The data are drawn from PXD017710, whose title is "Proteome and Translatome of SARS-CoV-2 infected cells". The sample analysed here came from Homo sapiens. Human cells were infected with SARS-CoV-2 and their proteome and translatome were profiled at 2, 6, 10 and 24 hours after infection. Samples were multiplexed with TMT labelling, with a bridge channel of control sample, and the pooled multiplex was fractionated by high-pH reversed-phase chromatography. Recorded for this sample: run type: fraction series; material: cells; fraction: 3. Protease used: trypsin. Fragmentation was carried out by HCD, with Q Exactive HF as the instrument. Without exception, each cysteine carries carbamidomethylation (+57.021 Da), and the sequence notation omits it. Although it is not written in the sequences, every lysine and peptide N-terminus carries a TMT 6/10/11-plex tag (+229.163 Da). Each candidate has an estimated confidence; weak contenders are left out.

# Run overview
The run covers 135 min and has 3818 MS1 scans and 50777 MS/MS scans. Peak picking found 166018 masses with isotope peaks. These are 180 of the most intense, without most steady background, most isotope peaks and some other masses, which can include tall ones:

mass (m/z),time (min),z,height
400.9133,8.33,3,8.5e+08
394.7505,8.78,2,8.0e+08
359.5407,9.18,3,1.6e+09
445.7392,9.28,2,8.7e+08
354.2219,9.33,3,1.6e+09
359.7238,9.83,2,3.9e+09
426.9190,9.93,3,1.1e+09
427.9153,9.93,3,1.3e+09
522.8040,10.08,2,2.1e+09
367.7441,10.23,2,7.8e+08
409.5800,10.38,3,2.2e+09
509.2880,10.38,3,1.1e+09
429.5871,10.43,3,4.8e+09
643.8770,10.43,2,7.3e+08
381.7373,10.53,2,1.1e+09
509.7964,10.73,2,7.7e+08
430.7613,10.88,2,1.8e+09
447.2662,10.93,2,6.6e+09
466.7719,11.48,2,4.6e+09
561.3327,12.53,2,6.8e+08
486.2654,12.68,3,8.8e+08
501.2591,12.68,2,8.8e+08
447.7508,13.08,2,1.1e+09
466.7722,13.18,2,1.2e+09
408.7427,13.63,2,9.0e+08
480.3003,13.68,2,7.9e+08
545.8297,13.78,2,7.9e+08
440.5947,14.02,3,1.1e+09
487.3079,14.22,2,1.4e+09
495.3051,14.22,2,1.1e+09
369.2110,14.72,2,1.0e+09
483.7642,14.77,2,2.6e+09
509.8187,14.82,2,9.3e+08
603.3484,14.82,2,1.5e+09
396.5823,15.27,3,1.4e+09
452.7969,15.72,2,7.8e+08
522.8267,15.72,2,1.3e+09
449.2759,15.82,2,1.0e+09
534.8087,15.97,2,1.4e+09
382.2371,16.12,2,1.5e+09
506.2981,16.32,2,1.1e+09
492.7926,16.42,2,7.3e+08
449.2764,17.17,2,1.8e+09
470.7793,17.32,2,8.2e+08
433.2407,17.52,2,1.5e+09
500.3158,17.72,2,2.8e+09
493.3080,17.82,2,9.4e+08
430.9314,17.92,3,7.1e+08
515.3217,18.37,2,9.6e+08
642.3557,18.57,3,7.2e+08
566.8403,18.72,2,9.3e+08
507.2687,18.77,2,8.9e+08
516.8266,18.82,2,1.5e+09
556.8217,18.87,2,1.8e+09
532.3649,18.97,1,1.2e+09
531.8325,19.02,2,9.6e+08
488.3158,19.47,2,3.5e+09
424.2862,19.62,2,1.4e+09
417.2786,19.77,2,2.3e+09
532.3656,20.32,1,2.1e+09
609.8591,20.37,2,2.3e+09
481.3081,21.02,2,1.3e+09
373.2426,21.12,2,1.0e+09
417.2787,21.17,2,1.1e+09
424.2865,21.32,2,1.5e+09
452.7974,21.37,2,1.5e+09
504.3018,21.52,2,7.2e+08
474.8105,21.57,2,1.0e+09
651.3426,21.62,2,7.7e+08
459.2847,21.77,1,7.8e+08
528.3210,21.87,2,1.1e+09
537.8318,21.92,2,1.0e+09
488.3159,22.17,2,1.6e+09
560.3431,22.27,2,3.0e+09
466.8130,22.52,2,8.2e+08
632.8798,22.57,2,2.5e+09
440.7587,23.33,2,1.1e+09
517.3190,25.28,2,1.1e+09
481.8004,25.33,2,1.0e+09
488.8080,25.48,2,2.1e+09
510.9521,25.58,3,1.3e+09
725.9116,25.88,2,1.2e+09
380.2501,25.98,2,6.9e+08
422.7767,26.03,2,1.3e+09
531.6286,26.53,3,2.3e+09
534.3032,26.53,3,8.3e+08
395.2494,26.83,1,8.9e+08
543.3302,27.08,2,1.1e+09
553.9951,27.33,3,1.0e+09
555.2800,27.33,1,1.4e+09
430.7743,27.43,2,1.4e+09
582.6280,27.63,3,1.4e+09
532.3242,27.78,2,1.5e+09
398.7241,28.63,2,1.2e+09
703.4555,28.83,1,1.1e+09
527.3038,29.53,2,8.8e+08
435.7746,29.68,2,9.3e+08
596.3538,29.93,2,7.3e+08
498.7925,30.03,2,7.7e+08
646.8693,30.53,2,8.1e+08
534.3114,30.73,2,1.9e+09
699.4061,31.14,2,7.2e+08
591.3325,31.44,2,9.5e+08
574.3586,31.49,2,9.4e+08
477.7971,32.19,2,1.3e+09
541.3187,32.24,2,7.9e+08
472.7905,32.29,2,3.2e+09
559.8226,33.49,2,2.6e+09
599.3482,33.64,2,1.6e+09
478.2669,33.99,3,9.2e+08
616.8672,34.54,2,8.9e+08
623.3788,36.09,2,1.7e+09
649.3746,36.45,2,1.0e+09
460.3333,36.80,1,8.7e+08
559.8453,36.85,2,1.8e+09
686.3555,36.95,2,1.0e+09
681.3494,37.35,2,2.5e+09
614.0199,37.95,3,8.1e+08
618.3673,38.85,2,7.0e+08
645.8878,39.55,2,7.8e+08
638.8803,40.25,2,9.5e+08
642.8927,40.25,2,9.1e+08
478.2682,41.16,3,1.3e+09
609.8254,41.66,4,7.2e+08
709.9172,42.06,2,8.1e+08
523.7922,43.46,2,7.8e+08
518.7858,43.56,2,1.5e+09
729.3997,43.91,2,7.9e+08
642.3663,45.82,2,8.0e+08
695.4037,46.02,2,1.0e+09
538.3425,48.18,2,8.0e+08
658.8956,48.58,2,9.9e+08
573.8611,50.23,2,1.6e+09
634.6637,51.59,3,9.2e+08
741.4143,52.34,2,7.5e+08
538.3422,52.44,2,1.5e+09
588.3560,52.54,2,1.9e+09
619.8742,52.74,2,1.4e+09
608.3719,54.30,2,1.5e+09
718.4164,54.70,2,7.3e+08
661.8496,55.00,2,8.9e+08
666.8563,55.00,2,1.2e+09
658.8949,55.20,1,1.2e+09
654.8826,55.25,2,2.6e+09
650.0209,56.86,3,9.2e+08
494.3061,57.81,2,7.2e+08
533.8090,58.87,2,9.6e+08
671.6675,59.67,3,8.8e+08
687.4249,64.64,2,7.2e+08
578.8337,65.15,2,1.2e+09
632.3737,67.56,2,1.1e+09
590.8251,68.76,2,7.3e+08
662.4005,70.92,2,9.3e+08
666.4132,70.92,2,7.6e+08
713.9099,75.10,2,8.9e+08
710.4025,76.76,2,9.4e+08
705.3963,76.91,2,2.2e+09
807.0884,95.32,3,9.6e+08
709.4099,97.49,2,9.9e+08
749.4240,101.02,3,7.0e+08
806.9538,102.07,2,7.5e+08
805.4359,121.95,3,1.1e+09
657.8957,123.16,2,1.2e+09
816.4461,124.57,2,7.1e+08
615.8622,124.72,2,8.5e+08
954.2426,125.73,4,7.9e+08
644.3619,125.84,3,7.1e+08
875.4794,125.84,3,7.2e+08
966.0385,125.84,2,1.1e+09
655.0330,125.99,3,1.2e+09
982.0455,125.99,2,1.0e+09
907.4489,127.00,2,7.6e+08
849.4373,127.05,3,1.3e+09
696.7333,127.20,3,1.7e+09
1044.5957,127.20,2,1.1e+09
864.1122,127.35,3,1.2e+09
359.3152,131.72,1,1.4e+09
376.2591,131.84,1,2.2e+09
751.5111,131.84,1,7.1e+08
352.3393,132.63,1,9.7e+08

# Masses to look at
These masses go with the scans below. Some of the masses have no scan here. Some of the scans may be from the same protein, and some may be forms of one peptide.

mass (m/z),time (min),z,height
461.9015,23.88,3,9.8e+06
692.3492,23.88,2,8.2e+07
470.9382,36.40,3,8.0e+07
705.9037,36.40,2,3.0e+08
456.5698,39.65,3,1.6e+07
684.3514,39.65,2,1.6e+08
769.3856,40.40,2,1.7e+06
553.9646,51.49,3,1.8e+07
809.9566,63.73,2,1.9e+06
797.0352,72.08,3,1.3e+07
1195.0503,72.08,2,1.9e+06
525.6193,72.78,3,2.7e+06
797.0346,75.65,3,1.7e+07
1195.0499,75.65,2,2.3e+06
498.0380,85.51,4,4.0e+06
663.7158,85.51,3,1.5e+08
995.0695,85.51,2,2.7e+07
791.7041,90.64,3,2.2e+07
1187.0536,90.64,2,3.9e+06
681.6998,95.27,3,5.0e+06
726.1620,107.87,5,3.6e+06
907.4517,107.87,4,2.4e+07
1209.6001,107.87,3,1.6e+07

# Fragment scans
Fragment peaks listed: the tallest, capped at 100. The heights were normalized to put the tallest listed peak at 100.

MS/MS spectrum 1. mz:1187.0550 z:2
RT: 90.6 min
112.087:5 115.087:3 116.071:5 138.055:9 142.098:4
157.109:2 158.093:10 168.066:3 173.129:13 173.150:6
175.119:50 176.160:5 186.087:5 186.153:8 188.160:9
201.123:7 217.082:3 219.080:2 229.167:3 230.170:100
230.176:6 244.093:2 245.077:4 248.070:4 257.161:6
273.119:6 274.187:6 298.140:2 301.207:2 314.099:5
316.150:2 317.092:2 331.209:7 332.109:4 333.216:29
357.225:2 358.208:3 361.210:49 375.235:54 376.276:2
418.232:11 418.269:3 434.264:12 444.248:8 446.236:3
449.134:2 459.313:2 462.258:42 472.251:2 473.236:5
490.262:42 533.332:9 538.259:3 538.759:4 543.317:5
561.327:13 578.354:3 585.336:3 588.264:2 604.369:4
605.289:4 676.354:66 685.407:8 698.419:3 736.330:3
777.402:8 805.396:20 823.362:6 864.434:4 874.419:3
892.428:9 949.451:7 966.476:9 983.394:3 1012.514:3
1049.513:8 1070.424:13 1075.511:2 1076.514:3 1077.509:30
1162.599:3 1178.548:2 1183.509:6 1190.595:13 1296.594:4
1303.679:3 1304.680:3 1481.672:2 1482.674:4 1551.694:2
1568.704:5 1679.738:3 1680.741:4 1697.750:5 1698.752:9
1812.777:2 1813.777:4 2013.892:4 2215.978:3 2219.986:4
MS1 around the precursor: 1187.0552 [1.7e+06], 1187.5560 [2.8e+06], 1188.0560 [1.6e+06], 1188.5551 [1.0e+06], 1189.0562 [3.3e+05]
Peptide call: MTVDESGQLISCSMDDTVR
Reliability: 0.99
Fragment ions: imm(R-NH3) 112.087, y1-H2O 157.109, y1-NH3 158.093, int TV-CO 173.129, y1 175.119, int GQ 186.087, int TV 201.123, int ES 217.082, int SM 219.080, cleaved tag 230.170, int DE 245.077, int SC 248.070, y2-NH3 257.161, int SGQ 273.119, y2 274.187, int TVD-H2O 298.140, int DES-H2O 314.099, int TVD 316.150, int DES 332.109, a1 333.216, y3-H2O 357.225, y3-NH3 358.208, b1 361.210, y3 375.235, a2 434.264, b2-H2O 444.248, int SMDD 449.134, b2 462.258, y4-H2O 472.251, y4-NH3 473.236, y4 490.262, a3 533.332, b3-H2O 543.317, b3 561.327, y5-NH3 588.264, y5 605.289, b4 676.354, y6 736.330, a5 777.402, b5 805.396, y7 823.362, a6 864.434, b6-H2O 874.419, b6 892.428, b7 949.451, y8 983.394, a8 1049.513, y9 1070.424, b8 1077.509, a9 1162.599, prec-NH3²⁺ 1178.548, y10 1183.509, b9 1190.595, y11 1296.594, b10 1303.679, b10+i 1304.680, y13 1481.672, y13+i 1482.674, y14 1568.704, y15-H2O 1679.738, y15-H2O+i 1680.741, y15 1697.750, y15+i 1698.752, y16 1812.777, y16+i 1813.777

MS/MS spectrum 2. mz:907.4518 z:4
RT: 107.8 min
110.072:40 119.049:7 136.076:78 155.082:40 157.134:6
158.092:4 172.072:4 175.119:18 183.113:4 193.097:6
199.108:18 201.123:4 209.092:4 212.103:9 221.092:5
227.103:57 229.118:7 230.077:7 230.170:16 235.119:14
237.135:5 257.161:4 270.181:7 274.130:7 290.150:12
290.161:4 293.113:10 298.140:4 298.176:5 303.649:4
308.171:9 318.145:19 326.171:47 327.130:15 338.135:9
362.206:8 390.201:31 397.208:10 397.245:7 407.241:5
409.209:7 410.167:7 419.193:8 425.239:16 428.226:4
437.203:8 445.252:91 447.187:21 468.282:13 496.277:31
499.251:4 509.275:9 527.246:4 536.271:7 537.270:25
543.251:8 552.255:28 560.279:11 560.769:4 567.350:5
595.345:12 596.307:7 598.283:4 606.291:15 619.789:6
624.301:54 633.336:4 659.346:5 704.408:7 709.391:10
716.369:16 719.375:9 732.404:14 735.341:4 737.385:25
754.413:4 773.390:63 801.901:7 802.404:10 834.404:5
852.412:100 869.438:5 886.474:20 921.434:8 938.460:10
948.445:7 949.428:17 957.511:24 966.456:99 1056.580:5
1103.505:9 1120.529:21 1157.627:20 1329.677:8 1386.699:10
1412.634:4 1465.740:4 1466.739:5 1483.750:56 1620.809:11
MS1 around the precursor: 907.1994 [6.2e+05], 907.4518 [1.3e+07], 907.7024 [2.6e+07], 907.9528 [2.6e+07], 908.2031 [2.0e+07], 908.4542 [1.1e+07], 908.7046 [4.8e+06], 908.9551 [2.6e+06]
Peptide call: CFSIDNPGYEPEVVAVHPGGDTVAIGGVDGNVR
Reliability: 0.99
Fragment ions: imm(H) 110.072, imm(Y) 136.076, int PG 155.082, y1-NH3 158.092, int GN 172.072, y1 175.119, int SI-H2O 183.113, int GY-CO 193.097, int EP-CO 199.108, int SI 201.123, int EP-H2O 209.092, int NP 212.103, int GY 221.092, int EP 227.103, int ID 229.118, int DN 230.077, cleaved tag 230.170, int HP 235.119, int VH 237.135, y2-NH3 257.161, int VVA 270.181, int YE 293.113, int AVH 308.171, int PGY 318.145, int PEV 326.171, int DNP 327.130, a1 362.206, b1 390.201, int VAVH 407.241, int PEVV 425.239, y4-NH3 428.226, y4 445.252, int PGYE 447.187, int PEVVA 496.277, a2 509.275, int PGGDTV 527.246, b2 537.270, y5-NH3 543.251, y5 560.279, int PEVVAV 595.345, a3 596.307, b3-H2O 606.291, b3 624.301, y6 659.346, a4 709.391, y7 716.369, b4-H2O 719.375, b4 737.385, y8 773.390, y17-H2O²⁺ 801.901, y17-H2O²⁺+i 802.404, b5-H2O 834.404, b5 852.412, y9 886.474, a6 938.460, b6-H2O 948.445, b6-NH3 949.428, y10 957.511, b6 966.456, y11 1056.580, b8-NH3 1103.505, b8 1120.529, y12 1157.627, y14 1329.677, y15 1386.699, b10 1412.634, y16-H2O 1465.740, y16-H2O+i 1466.739, y16 1483.750, y17 1620.809

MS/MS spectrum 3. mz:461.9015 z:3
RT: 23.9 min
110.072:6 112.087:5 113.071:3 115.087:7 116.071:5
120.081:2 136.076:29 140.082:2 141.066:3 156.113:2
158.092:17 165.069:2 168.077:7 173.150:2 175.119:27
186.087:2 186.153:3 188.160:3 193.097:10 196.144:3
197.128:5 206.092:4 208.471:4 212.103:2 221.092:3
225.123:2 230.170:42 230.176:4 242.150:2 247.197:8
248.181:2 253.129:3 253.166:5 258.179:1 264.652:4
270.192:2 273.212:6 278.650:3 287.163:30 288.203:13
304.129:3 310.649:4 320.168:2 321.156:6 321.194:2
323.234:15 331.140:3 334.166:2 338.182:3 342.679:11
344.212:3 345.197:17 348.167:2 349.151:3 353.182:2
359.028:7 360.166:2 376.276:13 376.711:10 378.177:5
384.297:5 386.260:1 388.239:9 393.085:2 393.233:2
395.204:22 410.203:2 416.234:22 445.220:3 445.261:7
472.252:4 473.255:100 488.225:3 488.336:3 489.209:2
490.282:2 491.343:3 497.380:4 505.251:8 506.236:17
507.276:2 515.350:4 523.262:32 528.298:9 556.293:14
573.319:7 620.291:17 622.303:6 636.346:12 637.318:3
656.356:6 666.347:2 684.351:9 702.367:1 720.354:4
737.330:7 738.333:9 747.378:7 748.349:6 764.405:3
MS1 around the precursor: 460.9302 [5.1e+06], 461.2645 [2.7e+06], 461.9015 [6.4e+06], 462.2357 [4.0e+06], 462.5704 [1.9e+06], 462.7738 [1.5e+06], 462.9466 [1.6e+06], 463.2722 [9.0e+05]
Peptide call: DAGM[Oxidation]QLQGYR
Reliability: 0.99
Fragment ions: imm(R-NH3) 112.087, imm(Y) 136.076, y1-NH3 158.092, y1 175.119, int QG 186.087, int GY-CO 193.097, int GY 221.092, cleaved tag 230.170, int QL 242.150, y2-NH3 321.156, y2 338.182, b1 345.197, int QGY 349.151, y3-NH3 378.177, a2 388.239, y3 395.204, b2 416.234, a3 445.261, b3 473.255, y4-H2O 505.251, y4-NH3 506.236, y4 523.262, b4-CH4SO 556.293, b4 620.291, y5 636.346, b5-CH4SO 684.351, a5 720.354, y6-NH3 747.378, b5 748.349, y6 764.405

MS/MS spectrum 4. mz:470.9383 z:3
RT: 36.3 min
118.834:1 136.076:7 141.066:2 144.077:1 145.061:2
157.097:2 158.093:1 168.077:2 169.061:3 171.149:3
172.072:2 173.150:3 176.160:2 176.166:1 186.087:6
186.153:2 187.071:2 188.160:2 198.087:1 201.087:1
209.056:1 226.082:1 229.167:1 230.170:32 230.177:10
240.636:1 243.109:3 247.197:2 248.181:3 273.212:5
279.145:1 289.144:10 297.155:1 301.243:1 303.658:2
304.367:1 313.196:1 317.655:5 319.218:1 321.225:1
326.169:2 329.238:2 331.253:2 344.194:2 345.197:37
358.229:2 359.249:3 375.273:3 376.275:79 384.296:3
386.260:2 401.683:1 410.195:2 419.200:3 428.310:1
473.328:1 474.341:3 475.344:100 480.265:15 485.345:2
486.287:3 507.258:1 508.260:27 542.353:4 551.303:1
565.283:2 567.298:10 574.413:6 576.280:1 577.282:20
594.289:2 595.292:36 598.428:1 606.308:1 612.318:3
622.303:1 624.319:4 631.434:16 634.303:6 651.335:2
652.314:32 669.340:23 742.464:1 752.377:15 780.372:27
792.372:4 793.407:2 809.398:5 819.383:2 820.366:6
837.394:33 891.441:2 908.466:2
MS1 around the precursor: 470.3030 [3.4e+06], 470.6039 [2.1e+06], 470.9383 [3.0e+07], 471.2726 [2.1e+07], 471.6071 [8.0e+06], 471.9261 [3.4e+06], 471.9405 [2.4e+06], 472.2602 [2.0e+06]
Peptide call: DYSGQGVVK
Reliability: 0.99
Fragment ions: imm(Y) 136.076, int SG 145.061, int GV 157.097, int GQ-CO 158.093, int GQ 186.087, cleaved tag 230.170, int GQG 243.109, b1 345.197, y1-NH3 359.249, y1 376.275, y2 475.344, a2 480.265, b2 508.260, a3 567.298, y3 574.413, b3-H2O 577.282, b3 595.292, a4 624.319, y4 631.434, b4-H2O 634.303, b4 652.314, y5-NH3 742.464, a5 752.377, b5 780.372, a6 809.398, b6-H2O 819.383, b6-NH3 820.366, b6 837.394

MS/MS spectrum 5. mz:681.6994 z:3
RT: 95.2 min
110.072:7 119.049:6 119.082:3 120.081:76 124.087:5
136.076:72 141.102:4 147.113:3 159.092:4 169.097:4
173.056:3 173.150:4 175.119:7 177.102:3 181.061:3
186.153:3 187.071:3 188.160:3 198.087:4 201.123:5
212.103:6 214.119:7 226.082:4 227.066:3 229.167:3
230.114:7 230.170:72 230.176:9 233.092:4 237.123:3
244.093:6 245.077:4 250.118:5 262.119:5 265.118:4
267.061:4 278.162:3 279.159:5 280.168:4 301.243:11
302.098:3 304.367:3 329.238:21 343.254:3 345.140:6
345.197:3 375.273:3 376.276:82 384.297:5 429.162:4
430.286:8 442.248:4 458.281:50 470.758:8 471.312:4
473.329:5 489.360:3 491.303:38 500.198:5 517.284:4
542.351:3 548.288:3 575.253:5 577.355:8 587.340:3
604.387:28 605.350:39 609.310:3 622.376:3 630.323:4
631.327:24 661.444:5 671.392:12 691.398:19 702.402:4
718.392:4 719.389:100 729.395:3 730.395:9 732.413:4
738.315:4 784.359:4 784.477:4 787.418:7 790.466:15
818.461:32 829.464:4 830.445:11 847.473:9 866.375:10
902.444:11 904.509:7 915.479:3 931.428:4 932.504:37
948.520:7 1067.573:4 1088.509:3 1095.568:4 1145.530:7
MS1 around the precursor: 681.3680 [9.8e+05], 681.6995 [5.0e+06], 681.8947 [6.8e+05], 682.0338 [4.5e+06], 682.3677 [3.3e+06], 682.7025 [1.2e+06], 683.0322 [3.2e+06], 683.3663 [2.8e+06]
Peptide call: VEFNVNYTQDLDK
Reliability: 0.99
Fragment ions: imm(F) 120.081, imm(Y) 136.076, int TQ-H2O 212.103, int NV 214.119, int TQ 230.114, cleaved tag 230.170, int YT-CO 237.123, int QD 244.093, int FN 262.119, int YT 265.118, a1 301.243, b1 329.238, int TQD 345.140, y1 376.276, a2 430.286, b2 458.281, y2 491.303, a3 577.355, b3-H2O 587.340, y3 604.387, b3 605.350, a4 691.398, b4 719.389, a5 790.466, b5 818.461, y5-H2O 829.464, y5-NH3 830.445, y5 847.473, a6 904.509, b6-NH3 915.479, b6 932.504, y6 948.520, a7 1067.573, b7 1095.568

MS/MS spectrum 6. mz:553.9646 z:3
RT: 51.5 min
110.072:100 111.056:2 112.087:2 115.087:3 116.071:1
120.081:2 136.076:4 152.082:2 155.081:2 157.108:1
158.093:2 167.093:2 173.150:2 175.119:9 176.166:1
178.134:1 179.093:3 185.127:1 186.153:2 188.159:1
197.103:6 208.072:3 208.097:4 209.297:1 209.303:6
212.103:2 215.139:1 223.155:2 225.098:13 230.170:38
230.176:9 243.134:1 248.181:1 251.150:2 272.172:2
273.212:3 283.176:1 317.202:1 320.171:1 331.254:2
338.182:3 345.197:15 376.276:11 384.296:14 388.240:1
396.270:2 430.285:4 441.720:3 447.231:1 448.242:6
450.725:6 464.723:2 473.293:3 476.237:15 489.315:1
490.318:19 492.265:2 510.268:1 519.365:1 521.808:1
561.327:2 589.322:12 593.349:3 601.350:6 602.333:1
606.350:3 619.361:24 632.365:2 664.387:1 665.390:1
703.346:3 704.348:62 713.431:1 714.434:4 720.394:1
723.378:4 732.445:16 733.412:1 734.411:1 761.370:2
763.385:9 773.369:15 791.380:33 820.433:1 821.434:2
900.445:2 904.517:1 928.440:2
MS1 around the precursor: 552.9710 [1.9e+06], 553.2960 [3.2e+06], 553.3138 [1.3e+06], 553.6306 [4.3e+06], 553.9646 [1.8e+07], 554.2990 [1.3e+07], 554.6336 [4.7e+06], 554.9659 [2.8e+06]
Peptide call: DMLDSHLENK
Reliability: 0.99
Fragment ions: imm(H) 110.072, int SH-CO 197.103, int LE-CO 215.139, int HL-CO 223.155, int SH 225.098, cleaved tag 230.170, int LE 243.134, int HL 251.150, a1 317.202, int SHL-H2O 320.171, int SHL 338.182, b1 345.197, y1 376.276, a2 448.242, b6²⁺ 464.723, y2-NH3 473.293, b2 476.237, y2 490.318, a3 561.327, b3 589.322, y3-H2O 601.350, y3-NH3 602.333, y3 619.361, b4 704.348, y4-H2O 714.434, y4 732.445, a5 763.385, b5-H2O 773.369, b5 791.380, a6 900.445, b6 928.440

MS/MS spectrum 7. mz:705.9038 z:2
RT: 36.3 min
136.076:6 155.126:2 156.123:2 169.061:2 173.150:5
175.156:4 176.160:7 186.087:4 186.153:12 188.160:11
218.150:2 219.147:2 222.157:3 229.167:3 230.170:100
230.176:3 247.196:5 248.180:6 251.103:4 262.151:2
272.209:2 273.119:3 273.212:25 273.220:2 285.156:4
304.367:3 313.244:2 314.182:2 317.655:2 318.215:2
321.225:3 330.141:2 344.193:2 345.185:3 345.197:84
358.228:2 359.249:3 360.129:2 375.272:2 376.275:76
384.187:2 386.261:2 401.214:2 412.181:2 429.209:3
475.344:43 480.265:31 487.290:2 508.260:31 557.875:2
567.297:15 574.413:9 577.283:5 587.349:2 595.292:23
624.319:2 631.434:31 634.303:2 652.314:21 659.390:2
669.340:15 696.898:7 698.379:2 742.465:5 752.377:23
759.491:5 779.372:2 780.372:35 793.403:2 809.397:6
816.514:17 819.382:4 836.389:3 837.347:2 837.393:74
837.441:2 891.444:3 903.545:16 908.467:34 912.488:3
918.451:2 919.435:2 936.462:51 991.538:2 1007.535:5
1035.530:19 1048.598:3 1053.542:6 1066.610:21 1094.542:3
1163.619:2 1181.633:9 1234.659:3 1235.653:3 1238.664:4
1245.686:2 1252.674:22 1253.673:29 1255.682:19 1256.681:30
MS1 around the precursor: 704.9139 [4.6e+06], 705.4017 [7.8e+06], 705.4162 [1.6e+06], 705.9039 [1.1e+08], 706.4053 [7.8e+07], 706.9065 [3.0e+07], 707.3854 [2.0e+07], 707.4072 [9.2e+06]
The same neutral mass as scan 4, at another charge and at about the same time. Shared peaks include that scan's b3, b4, b5, b6, y1, y2, y3 and y4.
Peptide call: DYSGQGVVK
Reliability: 0.99
Fragment ions: imm(Y) 136.076, int GQ 186.087, cleaved tag 230.170, int YS 251.103, int SGQ 273.119, int QGV 285.156, int SGQG 330.141, b1 345.197, y1-NH3 359.249, y1 376.275, y2 475.344, a2 480.265, b2 508.260, a3 567.297, y3 574.413, b3-H2O 577.283, b3 595.292, a4 624.319, y4 631.434, b4-H2O 634.303, b4 652.314, prec-H2O²⁺ 696.898, y5-NH3 742.465, a5 752.377, y5 759.491, b5 780.372, a6 809.397, y6 816.514, b6-H2O 819.382, b6 837.393, y7 903.545, a7 908.467, b7-H2O 918.451, b7-NH3 919.435, b7 936.462, a8 1007.535, b8 1035.530, y8-H2O 1048.598, y8 1066.610

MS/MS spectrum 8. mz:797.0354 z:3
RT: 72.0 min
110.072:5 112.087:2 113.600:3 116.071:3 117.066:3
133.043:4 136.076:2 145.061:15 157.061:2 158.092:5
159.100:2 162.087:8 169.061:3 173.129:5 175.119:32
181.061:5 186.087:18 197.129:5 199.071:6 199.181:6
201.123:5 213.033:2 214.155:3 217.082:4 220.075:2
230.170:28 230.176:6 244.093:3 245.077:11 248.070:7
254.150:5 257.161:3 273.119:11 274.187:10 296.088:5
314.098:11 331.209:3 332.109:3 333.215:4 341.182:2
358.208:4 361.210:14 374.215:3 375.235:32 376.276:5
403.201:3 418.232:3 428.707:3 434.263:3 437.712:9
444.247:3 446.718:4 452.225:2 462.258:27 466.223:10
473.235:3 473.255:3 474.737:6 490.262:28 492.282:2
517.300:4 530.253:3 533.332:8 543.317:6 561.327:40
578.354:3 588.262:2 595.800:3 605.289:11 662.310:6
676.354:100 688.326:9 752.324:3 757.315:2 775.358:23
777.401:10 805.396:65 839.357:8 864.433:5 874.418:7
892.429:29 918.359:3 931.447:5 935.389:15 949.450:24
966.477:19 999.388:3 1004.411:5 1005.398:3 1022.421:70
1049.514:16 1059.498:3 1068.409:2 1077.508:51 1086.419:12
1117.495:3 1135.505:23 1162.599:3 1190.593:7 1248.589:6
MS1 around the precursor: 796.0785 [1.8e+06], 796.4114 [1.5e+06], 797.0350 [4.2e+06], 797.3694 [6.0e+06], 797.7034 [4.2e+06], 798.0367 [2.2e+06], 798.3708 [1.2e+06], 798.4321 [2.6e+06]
Compared with scan 1, the neutral mass is about 15.99 Da heavier. The peaks in common include scan 1's b7, b8, b9, y1, y2, y3, y4 and y5. Moved by the same mass: that scan's y6 to 752.324, y7 to 839.357, y8 to 999.388, y9 to 1086.419.
Peptide call: MTVDESGQLISCSM[Oxidation]DDTVR
Reliability: 0.99
Fragment ions: imm(R-NH3) 112.087, int SG-CO 117.066, imm(C(cam)) 133.043, int SG 145.061, y1-NH3 158.092, int TV-CO 173.129, y1 175.119, int GQ 186.087, int ES-H2O 199.071, int TV 201.123, int ES 217.082, int SC-CO 220.075, cleaved tag 230.170, int DE 245.077, int SC 248.070, y2-NH3 257.161, int SGQ 273.119, y2 274.187, int DES-H2O 314.098, int DES 332.109, a1 333.215, y3-NH3 358.208, b1 361.210, y3 375.235, a2 434.263, b2-H2O 444.247, b2 462.258, y4-NH3 473.235, y4 490.262, a3 533.332, b3-H2O 543.317, b3 561.327, y5-NH3 588.262, y5 605.289, b4 676.354, y6-CH4SO 688.326, y6 752.324, y7-CH4SO 775.358, a5 777.401, b5 805.396, y7 839.357, a6 864.433, b6-H2O 874.418, b6 892.429, b7-H2O 931.447, y8-CH4SO 935.389, b7 949.450, y8 999.388, y9-CH4SO 1022.421, a8 1049.514, b8-H2O 1059.498, y9-H2O 1068.409, b8 1077.508, y9 1086.419, y10-CH4SO 1135.505, a9 1162.599, b9 1190.593, y11-CH4SO 1248.589

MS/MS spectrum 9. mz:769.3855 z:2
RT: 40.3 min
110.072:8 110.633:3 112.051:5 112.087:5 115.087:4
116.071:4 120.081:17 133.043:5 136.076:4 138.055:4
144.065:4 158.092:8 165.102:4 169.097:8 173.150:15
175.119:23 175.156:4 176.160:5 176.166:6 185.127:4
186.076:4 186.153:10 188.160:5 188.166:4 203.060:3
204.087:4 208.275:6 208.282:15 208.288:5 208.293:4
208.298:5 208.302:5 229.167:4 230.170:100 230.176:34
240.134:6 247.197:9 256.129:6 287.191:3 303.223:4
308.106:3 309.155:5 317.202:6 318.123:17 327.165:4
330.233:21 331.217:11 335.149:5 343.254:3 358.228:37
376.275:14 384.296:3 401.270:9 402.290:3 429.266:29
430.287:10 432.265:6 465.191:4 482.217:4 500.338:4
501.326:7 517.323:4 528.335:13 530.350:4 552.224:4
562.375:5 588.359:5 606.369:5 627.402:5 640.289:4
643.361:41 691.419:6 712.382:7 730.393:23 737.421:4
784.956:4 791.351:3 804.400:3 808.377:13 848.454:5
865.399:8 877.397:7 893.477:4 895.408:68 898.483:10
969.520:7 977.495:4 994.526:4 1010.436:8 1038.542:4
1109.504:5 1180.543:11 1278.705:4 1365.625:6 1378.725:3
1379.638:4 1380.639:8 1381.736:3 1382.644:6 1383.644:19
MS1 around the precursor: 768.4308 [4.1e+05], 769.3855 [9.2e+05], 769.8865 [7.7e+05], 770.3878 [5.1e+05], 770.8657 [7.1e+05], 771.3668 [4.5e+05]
Peptide call: QAVDSPAASFCR
Reliability: 0.99
Fragment ions: imm(R-NH3) 112.087, imm(F) 120.081, imm(C(cam)) 133.043, y1-NH3 158.092, int PA 169.097, y1 175.119, cleaved tag 230.170, int PAA 240.134, int SPA 256.129, int FC 308.106, y2-NH3 318.123, int SPAA 327.165, a1 330.233, y2 335.149, b1 358.228, a2 401.270, b2 429.266, y3-NH3 465.191, y3 482.217, a3 500.338, b3 528.335, y4-NH3 552.224, y5 640.289, b4 643.361, b5-H2O 712.382, b5 730.393, y7-NH3 791.351, y7 808.377, y8-H2O 877.397, y8 895.408, b7 898.483, b8 969.520, y9 1010.436, b9-H2O 1038.542, y10 1109.504, y11 1180.543

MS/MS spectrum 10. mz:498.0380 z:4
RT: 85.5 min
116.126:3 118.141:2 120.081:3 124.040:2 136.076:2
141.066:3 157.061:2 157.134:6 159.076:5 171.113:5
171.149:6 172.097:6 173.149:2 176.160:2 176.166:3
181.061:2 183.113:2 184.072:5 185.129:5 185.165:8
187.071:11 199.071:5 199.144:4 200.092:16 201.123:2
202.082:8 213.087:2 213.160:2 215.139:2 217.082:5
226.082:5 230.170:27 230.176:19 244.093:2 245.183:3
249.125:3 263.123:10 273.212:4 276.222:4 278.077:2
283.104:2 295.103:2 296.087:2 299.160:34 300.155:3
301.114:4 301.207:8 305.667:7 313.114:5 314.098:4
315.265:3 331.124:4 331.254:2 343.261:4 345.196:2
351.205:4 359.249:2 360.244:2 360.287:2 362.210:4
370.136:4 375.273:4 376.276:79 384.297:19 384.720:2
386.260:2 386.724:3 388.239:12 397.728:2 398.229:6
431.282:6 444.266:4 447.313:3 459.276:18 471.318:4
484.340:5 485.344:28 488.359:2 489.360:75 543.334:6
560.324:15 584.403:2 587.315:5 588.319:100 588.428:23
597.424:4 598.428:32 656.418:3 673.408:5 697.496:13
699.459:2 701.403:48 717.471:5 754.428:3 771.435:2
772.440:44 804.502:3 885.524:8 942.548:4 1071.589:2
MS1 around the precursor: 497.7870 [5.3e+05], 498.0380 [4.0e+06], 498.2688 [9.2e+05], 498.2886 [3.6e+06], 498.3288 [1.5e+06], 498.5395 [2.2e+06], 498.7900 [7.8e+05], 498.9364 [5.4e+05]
Peptide call: ASAELALGENSEVLK
Reliability: 0.99
Fragment ions: int SA-H2O 141.066, int LA-CO 157.134, int SA 159.076, int LG 171.113, int NS-H2O 184.072, int LA 185.129, int VL-CO 185.165, int GE 187.071, int SE-H2O 199.071, int NS 202.082, int VL 213.160, int SE 217.082, int EN-H2O 226.082, cleaved tag 230.170, int EN 244.093, y2²⁺ 245.183, a1 273.212, int GEN-H2O 283.104, int LGE 300.155, int GEN 301.114, b1 301.207, int ENS-H2O 313.114, int ENS 331.124, y1-NH3 359.249, a2 360.244, y1 376.276, b2 388.239, a3 431.282, b3 459.276, y2 489.360, a4 560.324, b4 588.319, y3 588.428, a5 673.408, y4-H2O 699.459, b5 701.403, y4 717.471, b6-H2O 754.428, b6 772.440, y5 804.502, b7 885.524, b8 942.548, b9 1071.589

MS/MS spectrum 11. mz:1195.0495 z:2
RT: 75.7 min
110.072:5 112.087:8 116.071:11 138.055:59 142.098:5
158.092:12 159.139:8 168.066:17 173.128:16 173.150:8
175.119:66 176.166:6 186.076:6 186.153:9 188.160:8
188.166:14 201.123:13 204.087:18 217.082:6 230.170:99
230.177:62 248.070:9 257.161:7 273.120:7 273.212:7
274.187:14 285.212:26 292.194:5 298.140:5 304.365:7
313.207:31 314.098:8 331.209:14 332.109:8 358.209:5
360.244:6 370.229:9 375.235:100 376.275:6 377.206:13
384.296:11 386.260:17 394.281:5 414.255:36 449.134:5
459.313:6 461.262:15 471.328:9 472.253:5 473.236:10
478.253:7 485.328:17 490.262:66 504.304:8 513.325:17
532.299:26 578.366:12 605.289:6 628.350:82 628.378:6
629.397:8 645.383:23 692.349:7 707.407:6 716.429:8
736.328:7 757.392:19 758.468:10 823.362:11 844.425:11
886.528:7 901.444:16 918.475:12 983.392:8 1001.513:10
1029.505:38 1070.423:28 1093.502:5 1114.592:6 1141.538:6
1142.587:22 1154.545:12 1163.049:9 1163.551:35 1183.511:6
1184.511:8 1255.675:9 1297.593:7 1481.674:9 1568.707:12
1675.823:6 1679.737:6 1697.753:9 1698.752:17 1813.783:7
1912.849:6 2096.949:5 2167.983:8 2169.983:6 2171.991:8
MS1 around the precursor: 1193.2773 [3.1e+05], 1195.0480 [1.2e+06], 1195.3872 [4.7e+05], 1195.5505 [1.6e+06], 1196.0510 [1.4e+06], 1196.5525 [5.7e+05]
The same neutral mass as scan 8, at another charge, but 4 min later. A modification may sit on another residue here, which would move the fragments between the two sites. Recurring here: scan 8's y1, y2, y3, y4 and y5.
Peptide call: M[Oxidation]TVDESGQLISCSMDDTVR
Reliability: 0.99
Fragment ions: imm(R-NH3) 112.087, y1-NH3 158.092, y1 175.119, cleaved tag 230.170, y2-NH3 257.161, int SGQ 273.120, y2 274.187, int DES-H2O 314.098, int DES 332.109, y3-NH3 358.209, y3 375.235, b1 377.206, b2-CH4SO 414.255, int SMDD 449.134, y4-H2O 472.253, y4-NH3 473.236, b2 478.253, y4 490.262, b3-CH4SO 513.325, y5 605.289, b4-CH4SO 628.350, b4 692.349, y6 736.328, b5-CH4SO 757.392, y7 823.362, b6-CH4SO 844.425, b7-CH4SO 901.444, y8 983.392, b8-CH4SO 1029.505, y9 1070.423, b8 1093.502, b9-CH4SO 1142.587, prec-CH4SO²⁺ 1163.049, y10 1183.511, y10+i 1184.511, b10-CH4SO 1255.675, y13 1481.674, y14 1568.707, y15-H2O 1679.737, y15 1697.753, y15+i 1698.752

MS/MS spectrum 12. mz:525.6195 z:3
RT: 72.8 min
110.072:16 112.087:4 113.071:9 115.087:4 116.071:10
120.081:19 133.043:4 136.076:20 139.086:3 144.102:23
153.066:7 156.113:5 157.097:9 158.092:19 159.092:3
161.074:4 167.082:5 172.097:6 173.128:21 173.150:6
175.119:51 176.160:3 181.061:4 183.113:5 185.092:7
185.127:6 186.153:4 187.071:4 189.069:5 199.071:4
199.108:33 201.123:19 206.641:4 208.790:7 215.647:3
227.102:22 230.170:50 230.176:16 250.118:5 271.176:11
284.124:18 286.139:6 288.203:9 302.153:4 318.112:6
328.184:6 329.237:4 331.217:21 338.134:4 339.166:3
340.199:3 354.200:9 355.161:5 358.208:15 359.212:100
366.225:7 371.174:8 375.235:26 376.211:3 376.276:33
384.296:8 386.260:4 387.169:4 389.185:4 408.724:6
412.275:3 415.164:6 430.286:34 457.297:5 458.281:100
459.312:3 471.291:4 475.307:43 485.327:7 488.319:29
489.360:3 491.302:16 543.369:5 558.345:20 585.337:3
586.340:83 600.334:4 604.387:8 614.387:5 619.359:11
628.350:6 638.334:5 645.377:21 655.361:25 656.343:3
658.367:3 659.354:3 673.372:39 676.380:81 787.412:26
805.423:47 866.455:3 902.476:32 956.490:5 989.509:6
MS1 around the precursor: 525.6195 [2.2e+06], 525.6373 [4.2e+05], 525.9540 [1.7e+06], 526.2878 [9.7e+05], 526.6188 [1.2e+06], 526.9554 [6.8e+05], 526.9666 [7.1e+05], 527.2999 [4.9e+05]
Peptide call: EVQSPEGMISLR
Reliability: 0.99
Fragment ions: imm(R-NH3) 112.087, int SP-CO 157.097, y1-NH3 158.092, int GM-CO 161.074, int SP-H2O 167.082, int IS-CO 173.128, y1 175.119, int IS-H2O 183.113, int SP 185.092, int EG 187.071, int GM 189.069, int PE-CO 199.108, int IS 201.123, int PE 227.102, cleaved tag 230.170, y2-NH3 271.176, int PEG 284.124, y2 288.203, int GMI 302.153, int EGM 318.112, a1 331.217, y3-NH3 358.208, b1 359.212, y3 375.235, int GMIS 389.185, int PEGM 415.164, a2 430.286, b2 458.281, y4-NH3 471.291, y4 488.319, a3 558.345, b3 586.340, y5 619.359, a4 645.377, b4-H2O 655.361, b4-NH3 656.343, y6-H2O 658.367, y6-NH3 659.354, b4 673.372, y6 676.380, y7-H2O 787.412, y7 805.423, y8 902.476, b7 956.490, y9 989.509

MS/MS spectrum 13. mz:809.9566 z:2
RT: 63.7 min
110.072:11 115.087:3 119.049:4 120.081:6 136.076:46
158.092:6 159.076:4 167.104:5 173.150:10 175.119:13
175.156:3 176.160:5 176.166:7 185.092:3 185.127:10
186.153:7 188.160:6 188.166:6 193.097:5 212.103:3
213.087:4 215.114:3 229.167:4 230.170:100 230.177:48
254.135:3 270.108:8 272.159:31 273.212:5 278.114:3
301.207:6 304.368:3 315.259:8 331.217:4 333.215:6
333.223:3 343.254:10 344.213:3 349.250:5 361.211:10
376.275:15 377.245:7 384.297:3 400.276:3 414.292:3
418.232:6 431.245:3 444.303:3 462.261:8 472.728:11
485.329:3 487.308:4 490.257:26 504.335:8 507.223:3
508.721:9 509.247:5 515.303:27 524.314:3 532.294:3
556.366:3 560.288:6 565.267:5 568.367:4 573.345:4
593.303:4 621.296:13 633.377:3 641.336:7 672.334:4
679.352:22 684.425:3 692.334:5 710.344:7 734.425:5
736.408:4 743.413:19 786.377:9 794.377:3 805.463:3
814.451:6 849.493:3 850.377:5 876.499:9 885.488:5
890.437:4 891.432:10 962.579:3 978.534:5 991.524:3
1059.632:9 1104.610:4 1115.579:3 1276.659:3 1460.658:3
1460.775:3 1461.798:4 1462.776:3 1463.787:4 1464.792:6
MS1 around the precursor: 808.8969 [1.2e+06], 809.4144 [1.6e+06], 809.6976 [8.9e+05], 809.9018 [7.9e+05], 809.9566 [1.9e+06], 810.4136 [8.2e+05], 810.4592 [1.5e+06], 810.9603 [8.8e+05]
Peptide call: LGDIDAATEQK
Reliability: 0.99
Fragment ions: cleaved tag 230.170, a1 315.259, b1 343.254, y1 376.275, b2 400.276, a3 487.308, y2 504.335, b3 515.303, y3 633.377, y4 734.425, b5 743.413, y5 805.463, b6 814.451, y6 876.499, b7 885.488, y7 991.524, y8 1104.610, b9 1115.579, y10 1276.659

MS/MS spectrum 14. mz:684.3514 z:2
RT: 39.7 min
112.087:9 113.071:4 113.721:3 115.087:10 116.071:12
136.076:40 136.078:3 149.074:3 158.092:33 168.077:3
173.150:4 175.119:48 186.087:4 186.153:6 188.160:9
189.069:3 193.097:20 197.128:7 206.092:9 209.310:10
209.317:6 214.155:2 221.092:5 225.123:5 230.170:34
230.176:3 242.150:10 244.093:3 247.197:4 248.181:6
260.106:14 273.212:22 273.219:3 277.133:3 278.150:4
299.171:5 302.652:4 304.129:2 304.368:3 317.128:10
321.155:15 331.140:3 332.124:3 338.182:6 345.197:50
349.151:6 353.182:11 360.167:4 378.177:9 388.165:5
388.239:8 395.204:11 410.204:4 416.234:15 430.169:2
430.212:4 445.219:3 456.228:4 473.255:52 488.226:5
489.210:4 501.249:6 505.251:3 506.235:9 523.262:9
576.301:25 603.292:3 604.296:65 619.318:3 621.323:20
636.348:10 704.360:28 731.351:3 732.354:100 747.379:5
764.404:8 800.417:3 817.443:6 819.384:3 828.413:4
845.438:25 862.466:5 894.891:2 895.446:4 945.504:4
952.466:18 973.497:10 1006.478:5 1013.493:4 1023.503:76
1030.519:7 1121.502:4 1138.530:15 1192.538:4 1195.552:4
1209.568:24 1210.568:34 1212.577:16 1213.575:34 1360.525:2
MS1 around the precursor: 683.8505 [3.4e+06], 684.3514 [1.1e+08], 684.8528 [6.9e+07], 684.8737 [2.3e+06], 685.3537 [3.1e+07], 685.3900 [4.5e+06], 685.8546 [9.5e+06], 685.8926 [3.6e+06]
Relative to scan 3, the neutral mass is about 15.99 Da lighter. Shared peaks include that scan's b2, b3, y1, y2, y3, y4, y5 and y6. Moved by the same mass: scan 3's b4 to 604.296, b5 to 732.354.
Peptide call: DAGMQLQGYR
Reliability: 0.99
Fragment ions: imm(R-NH3) 112.087, imm(Y) 136.076, y1-NH3 158.092, y1 175.119, int QG 186.087, int GM 189.069, int GY-CO 193.097, int QL-CO 214.155, int GY 221.092, cleaved tag 230.170, int QL 242.150, int MQ 260.106, int LQG 299.171, int GMQ 317.128, y2-NH3 321.155, y2 338.182, b1 345.197, int QGY 349.151, y3-NH3 378.177, int AGMQ 388.165, a2 388.239, y3 395.204, b2 416.234, int GMQL 430.212, b3 473.255, int MQLQ 501.249, y4-H2O 505.251, y4-NH3 506.235, y4 523.262, a4 576.301, b4 604.296, y5-NH3 619.318, y5 636.348, a5 704.360, b5 732.354, y6-NH3 747.379, y6 764.404, a6 817.443, b6-NH3 828.413, b6 845.438, y7 895.446, a7 945.504, y8 952.466, b7 973.497, y9-NH3 1006.478, b8-NH3 1013.493, y9 1023.503, b8 1030.519

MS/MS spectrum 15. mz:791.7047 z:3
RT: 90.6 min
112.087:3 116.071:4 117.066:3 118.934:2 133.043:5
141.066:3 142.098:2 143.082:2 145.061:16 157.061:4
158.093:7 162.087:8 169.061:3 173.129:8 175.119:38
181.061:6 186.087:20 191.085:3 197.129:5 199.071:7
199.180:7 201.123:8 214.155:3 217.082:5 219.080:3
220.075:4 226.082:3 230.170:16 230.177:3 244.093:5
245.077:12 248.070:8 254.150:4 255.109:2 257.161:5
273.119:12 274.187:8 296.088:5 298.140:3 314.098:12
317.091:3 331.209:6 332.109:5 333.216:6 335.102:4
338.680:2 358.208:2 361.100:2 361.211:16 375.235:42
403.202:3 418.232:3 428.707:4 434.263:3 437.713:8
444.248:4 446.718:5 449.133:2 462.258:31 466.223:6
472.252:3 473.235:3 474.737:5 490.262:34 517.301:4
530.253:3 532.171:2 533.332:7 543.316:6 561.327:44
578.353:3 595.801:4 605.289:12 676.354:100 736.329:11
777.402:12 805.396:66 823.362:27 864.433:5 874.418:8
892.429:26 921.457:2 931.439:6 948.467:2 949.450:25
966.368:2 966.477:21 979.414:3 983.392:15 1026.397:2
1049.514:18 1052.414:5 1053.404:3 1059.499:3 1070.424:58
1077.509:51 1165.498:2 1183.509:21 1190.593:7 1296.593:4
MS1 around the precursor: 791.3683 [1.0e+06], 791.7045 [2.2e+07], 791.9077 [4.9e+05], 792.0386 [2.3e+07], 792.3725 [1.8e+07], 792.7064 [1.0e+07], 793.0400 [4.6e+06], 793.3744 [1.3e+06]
Same neutral mass as scan 1, in a different charge state and at about the same time. Recurring here: that scan's y4, y5, y6, y7, y8, y9, y10 and y11.
Peptide call: MTVDESGQLISCSMDDTVR
Reliability: 0.99
Fragment ions: imm(R-NH3) 112.087, int SG-CO 117.066, imm(C(cam)) 133.043, int SG 145.061, y1-NH3 158.093, int TV-CO 173.129, y1 175.119, int GQ 186.087, int SM-CO 191.085, int ES-H2O 199.071, int TV 201.123, int ES 217.082, int SM 219.080, int SC-CO 220.075, cleaved tag 230.170, int DE 245.077, int SC 248.070, int SGQ-H2O 255.109, y2-NH3 257.161, int SGQ 273.119, y2 274.187, int DES-H2O 314.098, int SCS-H2O 317.091, int DES 332.109, a1 333.216, int SCS 335.102, y3-NH3 358.208, b1 361.211, y3 375.235, a2 434.263, b2-H2O 444.248, int SMDD 449.133, b2 462.258, y4-H2O 472.252, y4-NH3 473.235, y4 490.262, a3 533.332, b3-H2O 543.316, b3 561.327, y5 605.289, b4 676.354, y6 736.329, a5 777.402, b5 805.396, y7 823.362, a6 864.433, b6-H2O 874.418, b6 892.429, a7 921.457, b7-H2O 931.439, b7 949.450, y8-NH3 966.368, y8 983.392, a8 1049.514, y9-H2O 1052.414, y9-NH3 1053.404, b8-H2O 1059.499, y9 1070.424, b8 1077.509, y10-H2O 1165.498, y10 1183.509, b9 1190.593, y11 1296.593

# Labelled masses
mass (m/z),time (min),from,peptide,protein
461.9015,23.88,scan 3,DAGM[Oxidation]QLQGYR,GOT2
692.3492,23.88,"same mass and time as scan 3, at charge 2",DAGM[Oxidation]QLQGYR,GOT2
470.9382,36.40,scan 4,DYSGQGVVK,WDR1
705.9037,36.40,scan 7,DYSGQGVVK,WDR1
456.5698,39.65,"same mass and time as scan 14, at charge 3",DAGMQLQGYR,GOT2
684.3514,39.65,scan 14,DAGMQLQGYR,GOT2
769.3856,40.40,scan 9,QAVDSPAASFCR,NOL6
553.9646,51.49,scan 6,DMLDSHLENK,NIF3L1
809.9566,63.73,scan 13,LGDIDAATEQK,OSBPL10
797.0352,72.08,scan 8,MTVDESGQLISCSM[Oxidation]DDTVR,WDR1
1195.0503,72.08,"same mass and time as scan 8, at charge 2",MTVDESGQLISCSM[Oxidation]DDTVR,WDR1
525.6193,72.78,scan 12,EVQSPEGMISLR,NOL6
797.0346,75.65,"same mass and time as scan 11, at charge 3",M[Oxidation]TVDESGQLISCSMDDTVR,WDR1
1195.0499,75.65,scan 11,M[Oxidation]TVDESGQLISCSMDDTVR,WDR1
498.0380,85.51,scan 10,ASAELALGENSEVLK,GOT2
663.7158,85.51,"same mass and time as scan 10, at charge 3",ASAELALGENSEVLK,GOT2
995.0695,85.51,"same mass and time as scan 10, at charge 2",ASAELALGENSEVLK,GOT2
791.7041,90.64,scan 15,MTVDESGQLISCSMDDTVR,WDR1
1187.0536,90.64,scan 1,MTVDESGQLISCSMDDTVR,WDR1
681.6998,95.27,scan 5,VEFNVNYTQDLDK,NIF3L1
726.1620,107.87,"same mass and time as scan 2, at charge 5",CFSIDNPGYEPEVVAVHPGGDTVAIGGVDGNVR,WDR1
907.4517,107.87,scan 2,CFSIDNPGYEPEVVAVHPGGDTVAIGGVDGNVR,WDR1
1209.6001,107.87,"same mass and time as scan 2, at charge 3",CFSIDNPGYEPEVVAVHPGGDTVAIGGVDGNVR,WDR1

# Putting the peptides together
- Scans 1, 2, 4, 7, 8, 11 and 15: 3 peptides of WD repeat-containing protein 1 (WDR1, O75083). These scans cover residues 371-389, 397-405 and 438-470 of its 606 residues.
- Scans 3, 10 and 14: 2 peptides of Aspartate aminotransferase, mitochondrial (GOT2, P00505). These scans cover residues 108-122 and 171-180 of its 430 residues.
- Scans 5 and 6: 2 peptides of NIF3-like protein 1 (NIF3L1, Q9GZT8). These scans cover residues 169-181 and 352-361 of its 377 residues.
- Scans 9 and 12: 2 peptides of Nucleolar protein 6 (NOL6, Q9H6R4). These scans cover residues 808-819 and 1024-1035 of its 1146 residues.